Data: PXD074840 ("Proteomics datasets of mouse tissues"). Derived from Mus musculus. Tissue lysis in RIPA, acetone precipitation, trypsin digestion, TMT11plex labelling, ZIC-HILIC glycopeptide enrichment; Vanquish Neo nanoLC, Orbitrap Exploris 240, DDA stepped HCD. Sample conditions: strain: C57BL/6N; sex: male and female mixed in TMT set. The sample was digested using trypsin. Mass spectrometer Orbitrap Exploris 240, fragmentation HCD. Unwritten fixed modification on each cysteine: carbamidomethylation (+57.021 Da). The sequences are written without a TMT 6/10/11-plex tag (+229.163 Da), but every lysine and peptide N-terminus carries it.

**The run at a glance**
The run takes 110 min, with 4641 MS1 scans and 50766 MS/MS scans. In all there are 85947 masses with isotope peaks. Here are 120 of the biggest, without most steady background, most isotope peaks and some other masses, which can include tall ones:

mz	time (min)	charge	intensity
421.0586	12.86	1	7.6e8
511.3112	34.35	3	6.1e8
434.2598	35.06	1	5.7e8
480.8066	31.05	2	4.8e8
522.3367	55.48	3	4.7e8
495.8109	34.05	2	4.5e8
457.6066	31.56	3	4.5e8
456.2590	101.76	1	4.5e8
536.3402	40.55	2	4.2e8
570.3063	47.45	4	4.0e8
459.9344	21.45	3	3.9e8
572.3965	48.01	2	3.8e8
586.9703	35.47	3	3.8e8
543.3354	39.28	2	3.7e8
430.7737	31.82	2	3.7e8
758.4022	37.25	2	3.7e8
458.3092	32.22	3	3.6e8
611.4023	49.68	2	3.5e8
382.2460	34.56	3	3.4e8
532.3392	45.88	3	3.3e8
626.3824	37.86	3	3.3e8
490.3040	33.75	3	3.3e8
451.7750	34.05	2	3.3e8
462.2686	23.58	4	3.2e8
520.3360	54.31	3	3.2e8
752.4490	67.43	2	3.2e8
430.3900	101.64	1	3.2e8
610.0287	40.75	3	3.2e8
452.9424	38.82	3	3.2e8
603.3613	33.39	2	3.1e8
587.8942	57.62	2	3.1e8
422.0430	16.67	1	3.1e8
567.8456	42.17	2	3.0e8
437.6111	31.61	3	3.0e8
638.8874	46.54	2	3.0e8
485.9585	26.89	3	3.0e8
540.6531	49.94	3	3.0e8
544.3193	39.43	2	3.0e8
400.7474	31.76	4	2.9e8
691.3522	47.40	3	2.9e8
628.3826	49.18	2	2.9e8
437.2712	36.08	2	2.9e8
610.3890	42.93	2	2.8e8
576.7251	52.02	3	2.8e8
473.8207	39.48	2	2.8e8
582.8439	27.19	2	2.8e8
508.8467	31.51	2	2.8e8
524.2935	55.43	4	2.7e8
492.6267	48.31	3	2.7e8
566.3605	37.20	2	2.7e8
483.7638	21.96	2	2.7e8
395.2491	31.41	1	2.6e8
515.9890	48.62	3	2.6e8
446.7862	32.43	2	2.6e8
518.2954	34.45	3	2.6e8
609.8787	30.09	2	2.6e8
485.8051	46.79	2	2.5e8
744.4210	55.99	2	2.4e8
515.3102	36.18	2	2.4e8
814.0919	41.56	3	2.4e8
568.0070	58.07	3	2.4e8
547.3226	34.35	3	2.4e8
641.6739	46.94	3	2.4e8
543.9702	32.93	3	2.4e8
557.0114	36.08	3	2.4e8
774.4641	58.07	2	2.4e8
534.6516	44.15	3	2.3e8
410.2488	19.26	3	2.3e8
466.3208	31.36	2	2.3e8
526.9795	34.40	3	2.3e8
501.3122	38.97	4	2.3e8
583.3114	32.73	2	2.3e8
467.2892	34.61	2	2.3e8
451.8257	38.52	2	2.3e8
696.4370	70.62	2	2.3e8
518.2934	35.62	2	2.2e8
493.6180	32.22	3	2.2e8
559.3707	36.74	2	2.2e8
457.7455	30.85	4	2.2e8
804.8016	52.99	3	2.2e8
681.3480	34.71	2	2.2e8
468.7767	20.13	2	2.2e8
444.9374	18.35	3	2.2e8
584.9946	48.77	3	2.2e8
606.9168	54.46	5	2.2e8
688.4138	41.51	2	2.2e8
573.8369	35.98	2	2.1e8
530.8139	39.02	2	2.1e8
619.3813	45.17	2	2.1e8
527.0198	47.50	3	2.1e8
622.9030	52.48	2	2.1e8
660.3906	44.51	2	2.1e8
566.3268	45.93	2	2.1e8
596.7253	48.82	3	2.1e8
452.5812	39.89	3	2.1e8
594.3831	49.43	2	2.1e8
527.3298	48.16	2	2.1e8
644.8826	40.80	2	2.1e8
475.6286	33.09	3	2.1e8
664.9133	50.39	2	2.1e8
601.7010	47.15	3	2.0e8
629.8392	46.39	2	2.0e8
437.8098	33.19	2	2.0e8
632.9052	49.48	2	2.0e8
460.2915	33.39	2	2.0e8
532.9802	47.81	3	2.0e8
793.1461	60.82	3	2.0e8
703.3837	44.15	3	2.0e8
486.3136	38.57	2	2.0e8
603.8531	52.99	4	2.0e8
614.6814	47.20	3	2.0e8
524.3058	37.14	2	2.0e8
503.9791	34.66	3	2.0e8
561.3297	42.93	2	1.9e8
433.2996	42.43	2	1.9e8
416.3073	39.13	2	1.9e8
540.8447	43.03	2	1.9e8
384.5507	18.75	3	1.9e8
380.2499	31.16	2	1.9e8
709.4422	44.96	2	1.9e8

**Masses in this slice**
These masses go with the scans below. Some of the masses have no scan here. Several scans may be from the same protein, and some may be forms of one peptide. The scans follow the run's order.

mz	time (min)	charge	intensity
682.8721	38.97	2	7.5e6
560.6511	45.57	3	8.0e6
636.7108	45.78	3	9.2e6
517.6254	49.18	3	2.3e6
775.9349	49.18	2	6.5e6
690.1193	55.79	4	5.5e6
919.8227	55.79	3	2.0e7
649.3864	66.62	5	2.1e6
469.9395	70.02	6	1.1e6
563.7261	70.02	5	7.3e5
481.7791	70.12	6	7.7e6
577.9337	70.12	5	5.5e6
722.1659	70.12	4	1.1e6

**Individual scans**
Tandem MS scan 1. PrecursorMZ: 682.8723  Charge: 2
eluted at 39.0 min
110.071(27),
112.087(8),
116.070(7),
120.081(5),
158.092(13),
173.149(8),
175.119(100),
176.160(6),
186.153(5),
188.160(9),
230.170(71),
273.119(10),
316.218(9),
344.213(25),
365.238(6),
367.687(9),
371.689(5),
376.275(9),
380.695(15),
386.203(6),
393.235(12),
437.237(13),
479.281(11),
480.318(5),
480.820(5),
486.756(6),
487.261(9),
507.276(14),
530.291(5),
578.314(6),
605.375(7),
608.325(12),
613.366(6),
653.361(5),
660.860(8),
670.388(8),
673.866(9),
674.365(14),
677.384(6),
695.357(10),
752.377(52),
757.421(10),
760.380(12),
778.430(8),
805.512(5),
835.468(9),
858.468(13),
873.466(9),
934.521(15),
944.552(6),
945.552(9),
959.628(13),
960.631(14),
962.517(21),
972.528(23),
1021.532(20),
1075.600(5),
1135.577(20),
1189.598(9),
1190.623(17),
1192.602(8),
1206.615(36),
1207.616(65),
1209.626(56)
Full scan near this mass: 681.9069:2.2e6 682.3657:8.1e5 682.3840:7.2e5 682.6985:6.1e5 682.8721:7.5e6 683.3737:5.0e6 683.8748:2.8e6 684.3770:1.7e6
Peak labels: y(1) 175.119, y(5) 613.366, y(6) 670.388, y(7) 757.421, y(8) 858.468, y(9) 1021.532, b(1) 344.213, b(2) 507.276, b(3) 608.325, b(4) 695.357, b(5) 752.377, b(7) 962.517, b(8) 1075.600, b(9) 1190.623, y(1)-NH3 158.092, y(2)-NH3 273.119, y(3)-NH3 386.203, y(6)-NH3 653.361, a(1) 316.218, a(2) 479.281, a(7) 934.521, parent-H2O²⁺ 673.866, parent-NH3²⁺ 674.365, Imm-R-NH3 112.087, tag ion 230.170
Sequence: NYTSGPLLDR (near certain)
Source protein: Inositol oxygenase (Miox, Q9QXN5)
Probably mixed in: YHTEIVFAR, charge 2, m/z 682.88; its peaks: b(2) 530.291, y(5) 605.375, b(4) 760.380, y(7) 835.468, b(5) 873.466, y(8) 972.528

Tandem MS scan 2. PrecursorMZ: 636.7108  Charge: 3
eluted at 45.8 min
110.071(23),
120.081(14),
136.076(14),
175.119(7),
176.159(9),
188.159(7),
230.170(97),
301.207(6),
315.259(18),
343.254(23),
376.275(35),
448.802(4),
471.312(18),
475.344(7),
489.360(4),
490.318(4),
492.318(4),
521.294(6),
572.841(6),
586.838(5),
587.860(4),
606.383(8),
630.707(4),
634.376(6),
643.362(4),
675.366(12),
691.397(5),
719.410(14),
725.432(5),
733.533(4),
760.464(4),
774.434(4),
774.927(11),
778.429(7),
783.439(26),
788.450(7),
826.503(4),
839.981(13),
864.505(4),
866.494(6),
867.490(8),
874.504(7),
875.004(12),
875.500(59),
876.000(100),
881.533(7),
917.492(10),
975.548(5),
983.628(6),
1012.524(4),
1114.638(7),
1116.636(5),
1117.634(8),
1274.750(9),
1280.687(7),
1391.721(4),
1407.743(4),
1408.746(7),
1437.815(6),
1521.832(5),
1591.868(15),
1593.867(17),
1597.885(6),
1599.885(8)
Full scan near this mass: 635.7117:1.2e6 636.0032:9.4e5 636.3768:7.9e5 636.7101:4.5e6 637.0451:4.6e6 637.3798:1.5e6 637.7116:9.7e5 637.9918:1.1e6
Peak labels: y(1) 376.275, y(2) 733.533, y(3)²⁺ 448.802, y(4) 983.628, y(4)²⁺ 492.318, y(7) 1274.750, y(8) 1437.815, y(8)²⁺ 719.410, y(9)²⁺ 783.439, b(1) 343.254, b(2) 471.312, b(3) 634.376, b(4) 691.397, b(5) 778.429, b(7) 1012.524, y(9)-H2O²⁺ 774.434, y(9)-NH3²⁺ 774.927, a(1) 315.259, a(3) 606.383, parent-H2O³⁺ 630.707, Imm-F 120.081, Imm-Y 136.076, tag ion 230.170
Sequence: IQYGSFSYKK (near certain)
Source protein: Inositol oxygenase (Miox, Q9QXN5)

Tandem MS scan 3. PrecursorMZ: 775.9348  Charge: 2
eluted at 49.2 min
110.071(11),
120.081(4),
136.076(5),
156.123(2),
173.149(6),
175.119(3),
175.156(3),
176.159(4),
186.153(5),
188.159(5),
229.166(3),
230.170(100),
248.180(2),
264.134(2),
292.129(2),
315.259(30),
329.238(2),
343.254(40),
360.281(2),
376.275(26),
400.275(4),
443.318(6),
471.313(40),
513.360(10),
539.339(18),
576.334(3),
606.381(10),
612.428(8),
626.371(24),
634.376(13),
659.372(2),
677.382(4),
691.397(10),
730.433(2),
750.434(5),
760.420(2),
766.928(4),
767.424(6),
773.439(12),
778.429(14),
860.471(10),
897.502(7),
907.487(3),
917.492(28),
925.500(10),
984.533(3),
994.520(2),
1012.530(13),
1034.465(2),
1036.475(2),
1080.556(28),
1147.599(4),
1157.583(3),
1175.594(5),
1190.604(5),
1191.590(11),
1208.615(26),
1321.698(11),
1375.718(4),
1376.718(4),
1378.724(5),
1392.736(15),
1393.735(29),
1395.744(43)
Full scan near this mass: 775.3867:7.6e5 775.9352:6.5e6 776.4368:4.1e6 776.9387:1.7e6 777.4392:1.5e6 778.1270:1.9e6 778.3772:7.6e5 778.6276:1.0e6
Compared with scan 2, this peptide measures about 357.26 Da lighter. Recurring here: scan 2's b(1), b(2), b(3), b(4), b(5), b(7) and y(1). Moved by the same mass: scan 2's y(4) to 626.371 (y(3) here), y(7) to 917.492 (y(6) here), y(8) to 1080.556 (y(7) here).
Peak labels: y(1) 376.275, y(2) 539.339, y(3) 626.371, y(4) 773.439, y(5) 860.471, y(6) 917.492, y(7) 1080.556, y(8) 1208.615, b(1) 343.254, b(2) 471.313, b(3) 634.376, b(4) 691.397, b(5) 778.429, b(6) 925.500, b(7) 1012.530, b(8) 1175.594, y(8)-H2O 1190.604, y(8)-NH3 1191.590, b(5)-H2O 760.420, b(6)-H2O 907.487, b(7)-H2O 994.520, b(8)-H2O 1157.583, a(1) 315.259, a(2) 443.318, a(3) 606.381, a(5) 750.434, a(6) 897.502, a(7) 984.533, a(8) 1147.599, parent-H2O²⁺ 766.928, parent-NH3²⁺ 767.424, int QY-CO 264.134, int QY 292.129, Imm-F 120.081, Imm-Y 136.076, tag ion 230.170
Sequence: IQYGSFSYK (near certain)
Source protein: Inositol oxygenase (Miox, Q9QXN5)

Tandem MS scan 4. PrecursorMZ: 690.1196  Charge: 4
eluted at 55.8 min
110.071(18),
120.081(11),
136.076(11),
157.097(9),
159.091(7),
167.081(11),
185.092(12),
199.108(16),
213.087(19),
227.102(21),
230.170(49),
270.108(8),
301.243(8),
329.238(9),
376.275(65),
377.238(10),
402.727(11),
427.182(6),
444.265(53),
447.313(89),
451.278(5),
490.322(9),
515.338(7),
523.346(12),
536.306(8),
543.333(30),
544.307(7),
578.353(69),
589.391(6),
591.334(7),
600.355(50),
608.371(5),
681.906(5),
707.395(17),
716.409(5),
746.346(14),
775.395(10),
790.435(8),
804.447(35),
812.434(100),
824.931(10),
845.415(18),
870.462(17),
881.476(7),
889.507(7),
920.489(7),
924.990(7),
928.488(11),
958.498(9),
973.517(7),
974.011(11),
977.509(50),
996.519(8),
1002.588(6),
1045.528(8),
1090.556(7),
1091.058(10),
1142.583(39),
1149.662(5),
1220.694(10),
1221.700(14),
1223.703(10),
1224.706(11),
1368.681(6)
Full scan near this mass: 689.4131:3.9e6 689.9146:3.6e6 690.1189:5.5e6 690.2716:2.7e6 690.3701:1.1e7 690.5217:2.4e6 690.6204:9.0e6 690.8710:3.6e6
Peak labels: y(1) 376.275, y(2) 447.313, y(3) 578.353, y(4) 707.395, y(5) 804.447, y(5)²⁺ 402.727, y(11)²⁺ 775.395, y(12)²⁺ 824.931, y(13)²⁺ 881.476, y(14)²⁺ 924.990, y(15)²⁺ 973.517, b(1) 329.238, b(2) 444.265, b(3) 543.333, b(4) 600.355, b(6) 812.434, b(8) 996.519, b(14)²⁺ 870.462, b(16)²⁺ 977.509, b(18)²⁺ 1090.556, a(1) 301.243, a(3) 515.338, int VG 157.097, int PS-H2O 167.081, int PS 185.092, int PE-CO 199.108, int PD 213.087, int PE 227.102, int GPD 270.108, int PDVD 427.182, int PSLVYR 716.409, Imm-Y 136.076, tag ion 230.170, y(15)²⁺ 13C 974.011, b(18)²⁺ 13C 1091.058
Sequence: VDVGPDPSLVYRPDVDPEMAK (near certain)
Source protein: Inositol oxygenase (Miox, Q9QXN5)

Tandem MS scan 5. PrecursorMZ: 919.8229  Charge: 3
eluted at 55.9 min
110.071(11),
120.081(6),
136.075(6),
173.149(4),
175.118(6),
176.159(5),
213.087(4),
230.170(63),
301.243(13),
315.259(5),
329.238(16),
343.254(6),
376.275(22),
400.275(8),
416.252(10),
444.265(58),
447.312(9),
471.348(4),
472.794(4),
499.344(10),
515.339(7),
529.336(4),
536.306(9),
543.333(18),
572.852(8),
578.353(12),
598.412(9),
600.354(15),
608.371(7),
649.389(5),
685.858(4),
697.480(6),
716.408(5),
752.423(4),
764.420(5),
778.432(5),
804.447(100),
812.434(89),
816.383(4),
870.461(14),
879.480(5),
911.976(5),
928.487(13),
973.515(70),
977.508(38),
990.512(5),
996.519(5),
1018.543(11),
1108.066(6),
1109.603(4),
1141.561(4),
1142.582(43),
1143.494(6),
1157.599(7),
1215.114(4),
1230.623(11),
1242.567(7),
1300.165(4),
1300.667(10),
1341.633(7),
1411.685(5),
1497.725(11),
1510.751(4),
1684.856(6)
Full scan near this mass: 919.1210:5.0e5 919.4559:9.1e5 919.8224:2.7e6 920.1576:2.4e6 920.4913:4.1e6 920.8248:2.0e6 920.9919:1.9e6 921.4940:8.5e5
Same neutral mass as scan 4, in a different charge state and at about the same time. Shared peaks include scan 4's b(8), b(14)²⁺, b(16)²⁺, y(1), y(2), y(3), y(5) and y(15)²⁺.
Peak labels: y(1) 376.275, y(2) 447.312, y(3) 578.353, y(5) 804.447, y(7) 1018.543, y(9) 1230.623, y(15)²⁺ 973.515, y(18)²⁺ 1108.066, y(19)²⁺ 1157.599, y(20)²⁺ 1215.114, b(1) 329.238, b(2) 444.265, b(3) 543.333, b(4) 600.354, b(6) 812.434, b(8) 996.519, b(9) 1109.603, b(12)²⁺ 764.420, b(14)²⁺ 870.461, b(16)²⁺ 977.508, a(1) 301.243, a(3) 515.339, int PD 213.087, int PSLVYR 716.408, Imm-Y 136.075, tag ion 230.170
Sequence: VDVGPDPSLVYRPDVDPEMAK (near certain)
Source protein: Inositol oxygenase (Miox, Q9QXN5)
Probably mixed in: IGVVVGNCYGFVGNR, charge 2, m/z 920.49; its peaks: y(1) 175.118, b(2) 400.275, b(3) 499.344, b(4) 598.412, b(5) 697.480, y(10) 1143.494, y(11) 1242.567, y(12) 1341.633, y(14) 1497.725

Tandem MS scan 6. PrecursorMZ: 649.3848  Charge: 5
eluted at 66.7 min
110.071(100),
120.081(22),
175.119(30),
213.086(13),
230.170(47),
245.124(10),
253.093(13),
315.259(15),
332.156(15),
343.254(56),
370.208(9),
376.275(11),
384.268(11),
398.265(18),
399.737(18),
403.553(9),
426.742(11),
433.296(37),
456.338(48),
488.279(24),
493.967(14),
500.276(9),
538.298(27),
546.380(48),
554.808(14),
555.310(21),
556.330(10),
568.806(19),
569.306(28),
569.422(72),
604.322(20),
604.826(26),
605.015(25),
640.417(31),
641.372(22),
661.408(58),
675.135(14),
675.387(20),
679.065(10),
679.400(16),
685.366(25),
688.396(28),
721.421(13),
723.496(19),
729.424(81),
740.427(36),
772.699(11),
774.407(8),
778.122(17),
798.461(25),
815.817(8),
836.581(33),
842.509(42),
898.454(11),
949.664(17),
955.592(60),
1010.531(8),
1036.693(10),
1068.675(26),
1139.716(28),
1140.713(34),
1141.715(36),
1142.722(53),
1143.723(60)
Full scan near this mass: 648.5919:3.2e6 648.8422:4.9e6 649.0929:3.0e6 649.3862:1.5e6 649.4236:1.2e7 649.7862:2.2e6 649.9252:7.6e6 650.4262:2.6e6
Peak labels: y(1) 376.275, y(2) 433.296, y(3) 546.380, y(4) 661.408, y(5) 798.461, y(5)²⁺ 399.737, b(3)²⁺ 398.265, b(7)³⁺ 493.967, b(9)³⁺ 605.015, b(11)³⁺ 688.396, b(12)³⁺ 721.421, b(13)³⁺ 740.427, b(14)³⁺ 778.122, b(15)³⁺ 815.817, int PDKD 685.366, Imm-H 110.071, Imm-F 120.081, tag ion 230.170
Sequence: KAHPDKDWFHLVGLLHDLGK (near certain)
Source protein: Inositol oxygenase (Miox, Q9QXN5)
Probably mixed in: LILPGLISSR, charge 2, m/z 649.42; its peaks: y(1) 175.119, b(2) 456.338, b(3) 569.422, b(5) 723.496, y(7) 729.424, b(6) 836.581, y(8) 842.509, b(7) 949.664, y(9) 955.592, b(8) 1036.693

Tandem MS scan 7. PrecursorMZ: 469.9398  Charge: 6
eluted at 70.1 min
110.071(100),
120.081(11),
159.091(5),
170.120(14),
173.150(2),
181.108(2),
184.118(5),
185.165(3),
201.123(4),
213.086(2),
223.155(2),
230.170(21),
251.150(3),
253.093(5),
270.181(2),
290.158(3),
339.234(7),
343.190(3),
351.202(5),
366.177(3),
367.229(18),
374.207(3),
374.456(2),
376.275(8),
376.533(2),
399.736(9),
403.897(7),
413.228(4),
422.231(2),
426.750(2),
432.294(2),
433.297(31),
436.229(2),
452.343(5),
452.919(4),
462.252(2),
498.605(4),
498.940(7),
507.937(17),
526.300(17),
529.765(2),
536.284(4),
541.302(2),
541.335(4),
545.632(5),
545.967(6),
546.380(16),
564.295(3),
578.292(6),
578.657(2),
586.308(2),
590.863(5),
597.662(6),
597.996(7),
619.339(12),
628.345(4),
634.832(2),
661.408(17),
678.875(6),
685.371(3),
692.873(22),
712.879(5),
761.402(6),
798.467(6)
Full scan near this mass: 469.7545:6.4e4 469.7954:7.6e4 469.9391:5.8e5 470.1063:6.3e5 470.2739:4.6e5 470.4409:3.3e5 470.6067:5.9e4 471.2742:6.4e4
Against scan 6, this peptide measures about 428.29 Da lighter. Recurring here: that scan's y(1), y(2), y(3), y(4), y(5) and y(5)²⁺. Moved by the same mass, divided by the ion's charge: that scan's b(3)²⁺ to 184.118 (b(1)²⁺ here), b(7)³⁺ to 351.202 (b(5)³⁺ here), b(9)³⁺ to 462.252 (b(7)³⁺ here), b(11)³⁺ to 545.632 (b(9)³⁺ here), b(12)³⁺ to 578.657 (b(10)³⁺ here).
Peak labels: y(1) 376.275, y(2) 433.297, y(3) 546.380, y(4) 661.408, y(5) 798.467, y(5)²⁺ 399.736, y(8)²⁺ 541.335, y(9)²⁺ 590.863, b(1) 367.229, b(1)²⁺ 184.118, b(3)²⁺ 290.158, b(5)²⁺ 526.300, b(5)³⁺ 351.202, b(6)²⁺ 619.339, b(6)³⁺ 413.228, b(7)²⁺ 692.873, b(7)³⁺ 462.252, b(8)²⁺ 761.402, b(8)³⁺ 507.937, b(9)³⁺ 545.632, b(10)³⁺ 578.657, b(11)³⁺ 597.662, a(1) 339.234, int PD 213.086, int HL-CO 223.155, int HL 251.150, int HD 253.093, int LVG 270.181, int LHD 366.177, int PDKD 685.371, Imm-H 110.071, Imm-F 120.081, Imm-W 159.091, tag ion 230.170, b(9)³⁺ 13C 545.967, b(11)³⁺ 13C 597.996
Sequence: HPDKDWFHLVGLLHDLGK (near certain)
Source protein: Inositol oxygenase (Miox, Q9QXN5)

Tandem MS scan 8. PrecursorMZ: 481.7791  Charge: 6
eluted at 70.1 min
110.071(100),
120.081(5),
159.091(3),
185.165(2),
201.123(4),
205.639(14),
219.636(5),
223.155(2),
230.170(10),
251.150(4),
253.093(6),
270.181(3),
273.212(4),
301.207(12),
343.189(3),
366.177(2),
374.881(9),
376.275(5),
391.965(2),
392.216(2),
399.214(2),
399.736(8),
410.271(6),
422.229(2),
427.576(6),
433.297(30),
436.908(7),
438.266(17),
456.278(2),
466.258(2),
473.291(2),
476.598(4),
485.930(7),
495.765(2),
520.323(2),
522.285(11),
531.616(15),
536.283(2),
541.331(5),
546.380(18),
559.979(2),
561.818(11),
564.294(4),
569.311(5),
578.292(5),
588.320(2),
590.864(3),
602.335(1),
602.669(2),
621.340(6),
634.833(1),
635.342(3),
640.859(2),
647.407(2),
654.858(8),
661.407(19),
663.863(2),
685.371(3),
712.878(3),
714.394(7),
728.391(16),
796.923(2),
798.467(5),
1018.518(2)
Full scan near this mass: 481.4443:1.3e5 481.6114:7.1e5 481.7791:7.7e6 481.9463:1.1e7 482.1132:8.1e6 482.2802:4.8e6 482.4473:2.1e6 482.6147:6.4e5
Relative to scan 7, this peptide measures about 71.04 Da heavier. Shared peaks include scan 7's y(1), y(2), y(3), y(4), y(5), y(5)²⁺, y(8)²⁺ and y(9)²⁺. Shifted by that mass, divided by the ion's charge: that scan's b(1) to 438.266 (b(2) here), b(1)²⁺ to 219.636 (b(2)²⁺ here), b(5)²⁺ to 561.818 (b(6)²⁺ here), b(5)³⁺ to 374.881 (b(6)³⁺ here), b(6)²⁺ to 654.858 (b(7)²⁺ here).
Peak labels: y(1) 376.275, y(2) 433.297, y(3) 546.380, y(4) 661.407, y(5) 798.467, y(5)²⁺ 399.736, y(6)²⁺ 456.278, y(8)²⁺ 541.331, y(9)²⁺ 590.864, y(10)²⁺ 647.407, b(1) 301.207, b(2) 438.266, b(2)²⁺ 219.636, b(6)²⁺ 561.818, b(6)³⁺ 374.881, b(7)²⁺ 654.858, b(7)³⁺ 436.908, b(8)²⁺ 728.391, b(8)³⁺ 485.930, b(9)²⁺ 796.923, b(9)³⁺ 531.616, b(10)³⁺ 569.311, b(11)³⁺ 602.335, b(12)³⁺ 621.340, a(1) 273.212, a(2) 410.271, int HL-CO 223.155, int HL 251.150, int HD 253.093, int LVG 270.181, int LHD 366.177, int DK 473.291, int DKD 588.320, int PDKD 685.371, int PDKDWF 1018.518, Imm-H 110.071, Imm-F 120.081, Imm-W 159.091, tag ion 230.170, b(11)³⁺ 13C 602.669
Sequence: AHPDKDWFHLVGLLHDLGK (near certain)
Source protein: Inositol oxygenase (Miox, Q9QXN5)

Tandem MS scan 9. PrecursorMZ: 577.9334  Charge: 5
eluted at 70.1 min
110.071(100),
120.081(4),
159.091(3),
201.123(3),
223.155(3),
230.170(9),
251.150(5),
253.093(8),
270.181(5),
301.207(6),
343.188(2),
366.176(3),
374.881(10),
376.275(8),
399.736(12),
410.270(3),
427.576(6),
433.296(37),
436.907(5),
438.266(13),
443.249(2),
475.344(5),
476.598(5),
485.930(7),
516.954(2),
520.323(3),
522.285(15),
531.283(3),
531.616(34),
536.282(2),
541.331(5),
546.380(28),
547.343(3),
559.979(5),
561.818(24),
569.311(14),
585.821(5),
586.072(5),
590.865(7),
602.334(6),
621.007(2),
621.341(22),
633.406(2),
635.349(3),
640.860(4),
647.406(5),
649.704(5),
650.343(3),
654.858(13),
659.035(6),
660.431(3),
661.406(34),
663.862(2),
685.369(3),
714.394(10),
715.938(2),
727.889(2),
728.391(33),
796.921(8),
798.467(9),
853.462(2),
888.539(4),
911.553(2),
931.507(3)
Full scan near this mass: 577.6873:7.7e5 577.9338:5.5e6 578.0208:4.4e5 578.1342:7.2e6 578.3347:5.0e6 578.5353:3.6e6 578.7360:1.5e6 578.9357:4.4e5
Same neutral mass as scan 8, in a different charge state and at about the same time. The peaks in common include that scan's y(2), y(3), y(4), y(5), y(5)²⁺, y(8)²⁺, y(9)²⁺ and y(10)²⁺.
Peak labels: y(1) 376.275, y(2) 433.296, y(3) 546.380, y(4) 661.406, y(5) 798.467, y(5)²⁺ 399.736, y(6) 911.553, y(8)²⁺ 541.331, y(9)²⁺ 590.865, y(10)²⁺ 647.406, y(11)²⁺ 715.938, b(1) 301.207, b(2) 438.266, b(4) 650.343, b(6)²⁺ 561.818, b(6)³⁺ 374.881, b(7)²⁺ 654.858, b(7)³⁺ 436.907, b(8)²⁺ 728.391, b(8)³⁺ 485.930, b(9)²⁺ 796.921, b(9)³⁺ 531.616, b(10)²⁺ 853.462, b(10)³⁺ 569.311, b(11)³⁺ 602.334, b(12)²⁺ 931.507, b(12)³⁺ 621.341, b(13)³⁺ 659.035, a(2) 410.270, int HL-CO 223.155, int HL 251.150, int HD 253.093, int LVG 270.181, int LHD 366.176, int PDKD 685.369, Imm-H 110.071, Imm-F 120.081, Imm-W 159.091, tag ion 230.170
Sequence: AHPDKDWFHLVGLLHDLGK (near certain)
Source protein: Inositol oxygenase (Miox, Q9QXN5)

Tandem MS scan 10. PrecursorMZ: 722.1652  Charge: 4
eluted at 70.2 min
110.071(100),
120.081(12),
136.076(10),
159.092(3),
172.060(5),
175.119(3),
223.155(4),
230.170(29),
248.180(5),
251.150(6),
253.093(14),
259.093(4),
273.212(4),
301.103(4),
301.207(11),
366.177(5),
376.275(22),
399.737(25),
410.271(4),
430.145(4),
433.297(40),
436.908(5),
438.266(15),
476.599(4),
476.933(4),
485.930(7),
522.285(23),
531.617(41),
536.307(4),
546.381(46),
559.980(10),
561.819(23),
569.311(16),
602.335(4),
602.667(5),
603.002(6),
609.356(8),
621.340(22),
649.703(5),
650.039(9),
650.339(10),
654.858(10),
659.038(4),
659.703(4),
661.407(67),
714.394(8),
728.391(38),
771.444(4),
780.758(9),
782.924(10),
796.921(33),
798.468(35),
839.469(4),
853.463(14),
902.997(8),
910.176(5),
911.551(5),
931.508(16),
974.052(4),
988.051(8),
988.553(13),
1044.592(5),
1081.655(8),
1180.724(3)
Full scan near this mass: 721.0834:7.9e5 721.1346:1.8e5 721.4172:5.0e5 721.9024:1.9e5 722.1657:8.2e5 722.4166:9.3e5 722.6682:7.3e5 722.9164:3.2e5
The same neutral mass as scan 8, in a different charge state and at about the same time. Shared peaks include scan 8's b(11)³⁺, b(12)³⁺, y(1), y(2), y(3), y(4), y(5) and y(5)²⁺.
Peak labels: y(1) 376.275, y(2) 433.297, y(3) 546.381, y(4) 661.407, y(5) 798.468, y(5)²⁺ 399.737, y(6) 911.551, y(8) 1081.655, y(9) 1180.724, b(1) 301.207, b(2) 438.266, b(4) 650.339, b(6)²⁺ 561.819, b(7)²⁺ 654.858, b(7)³⁺ 436.908, b(8)²⁺ 728.391, b(8)³⁺ 485.930, b(9)²⁺ 796.921, b(9)³⁺ 531.617, b(10)²⁺ 853.463, b(10)³⁺ 569.311, b(11)²⁺ 902.997, b(11)³⁺ 602.335, b(12)²⁺ 931.508, b(12)³⁺ 621.340, b(13)²⁺ 988.051, b(13)³⁺ 659.038, b(14)²⁺ 1044.592, b(16)³⁺ 780.758, a(1) 273.212, a(2) 410.271, int HL-CO 223.155, int HL 251.150, int HD 253.093, int LHD 366.177, Imm-H 110.071, Imm-F 120.081, Imm-W 159.092, tag ion 230.170, b(11)³⁺ 13C 602.667, b(11)³⁺ 13C2 603.002, b(13)²⁺ 13C 988.553
Sequence: AHPDKDWFHLVGLLHDLGK (near certain)
Source protein: Inositol oxygenase (Miox, Q9QXN5)

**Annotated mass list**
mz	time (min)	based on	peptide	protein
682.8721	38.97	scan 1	NYTSGPLLDR	Miox
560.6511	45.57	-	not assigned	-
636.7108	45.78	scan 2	IQYGSFSYKK	Miox
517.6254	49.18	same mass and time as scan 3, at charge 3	IQYGSFSYK	Miox
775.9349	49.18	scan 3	IQYGSFSYK	Miox
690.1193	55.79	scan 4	VDVGPDPSLVYRPDVDPEMAK	Miox
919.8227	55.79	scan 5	VDVGPDPSLVYRPDVDPEMAK	Miox
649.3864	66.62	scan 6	KAHPDKDWFHLVGLLHDLGK	Miox
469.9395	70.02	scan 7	HPDKDWFHLVGLLHDLGK	Miox
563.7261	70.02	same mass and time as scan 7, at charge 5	HPDKDWFHLVGLLHDLGK	Miox
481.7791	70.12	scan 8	AHPDKDWFHLVGLLHDLGK	Miox
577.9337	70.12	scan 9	AHPDKDWFHLVGLLHDLGK	Miox
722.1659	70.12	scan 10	AHPDKDWFHLVGLLHDLGK	Miox

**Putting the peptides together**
- Scans 1, 2, 3, 4, 5, 6, 7, 8, 9 and 10: 7 peptides of Inositol oxygenase (Miox, Q9QXN5). These scans cover residues 3-23, 30-39, 61-70 and 108-127 of its 285 residues.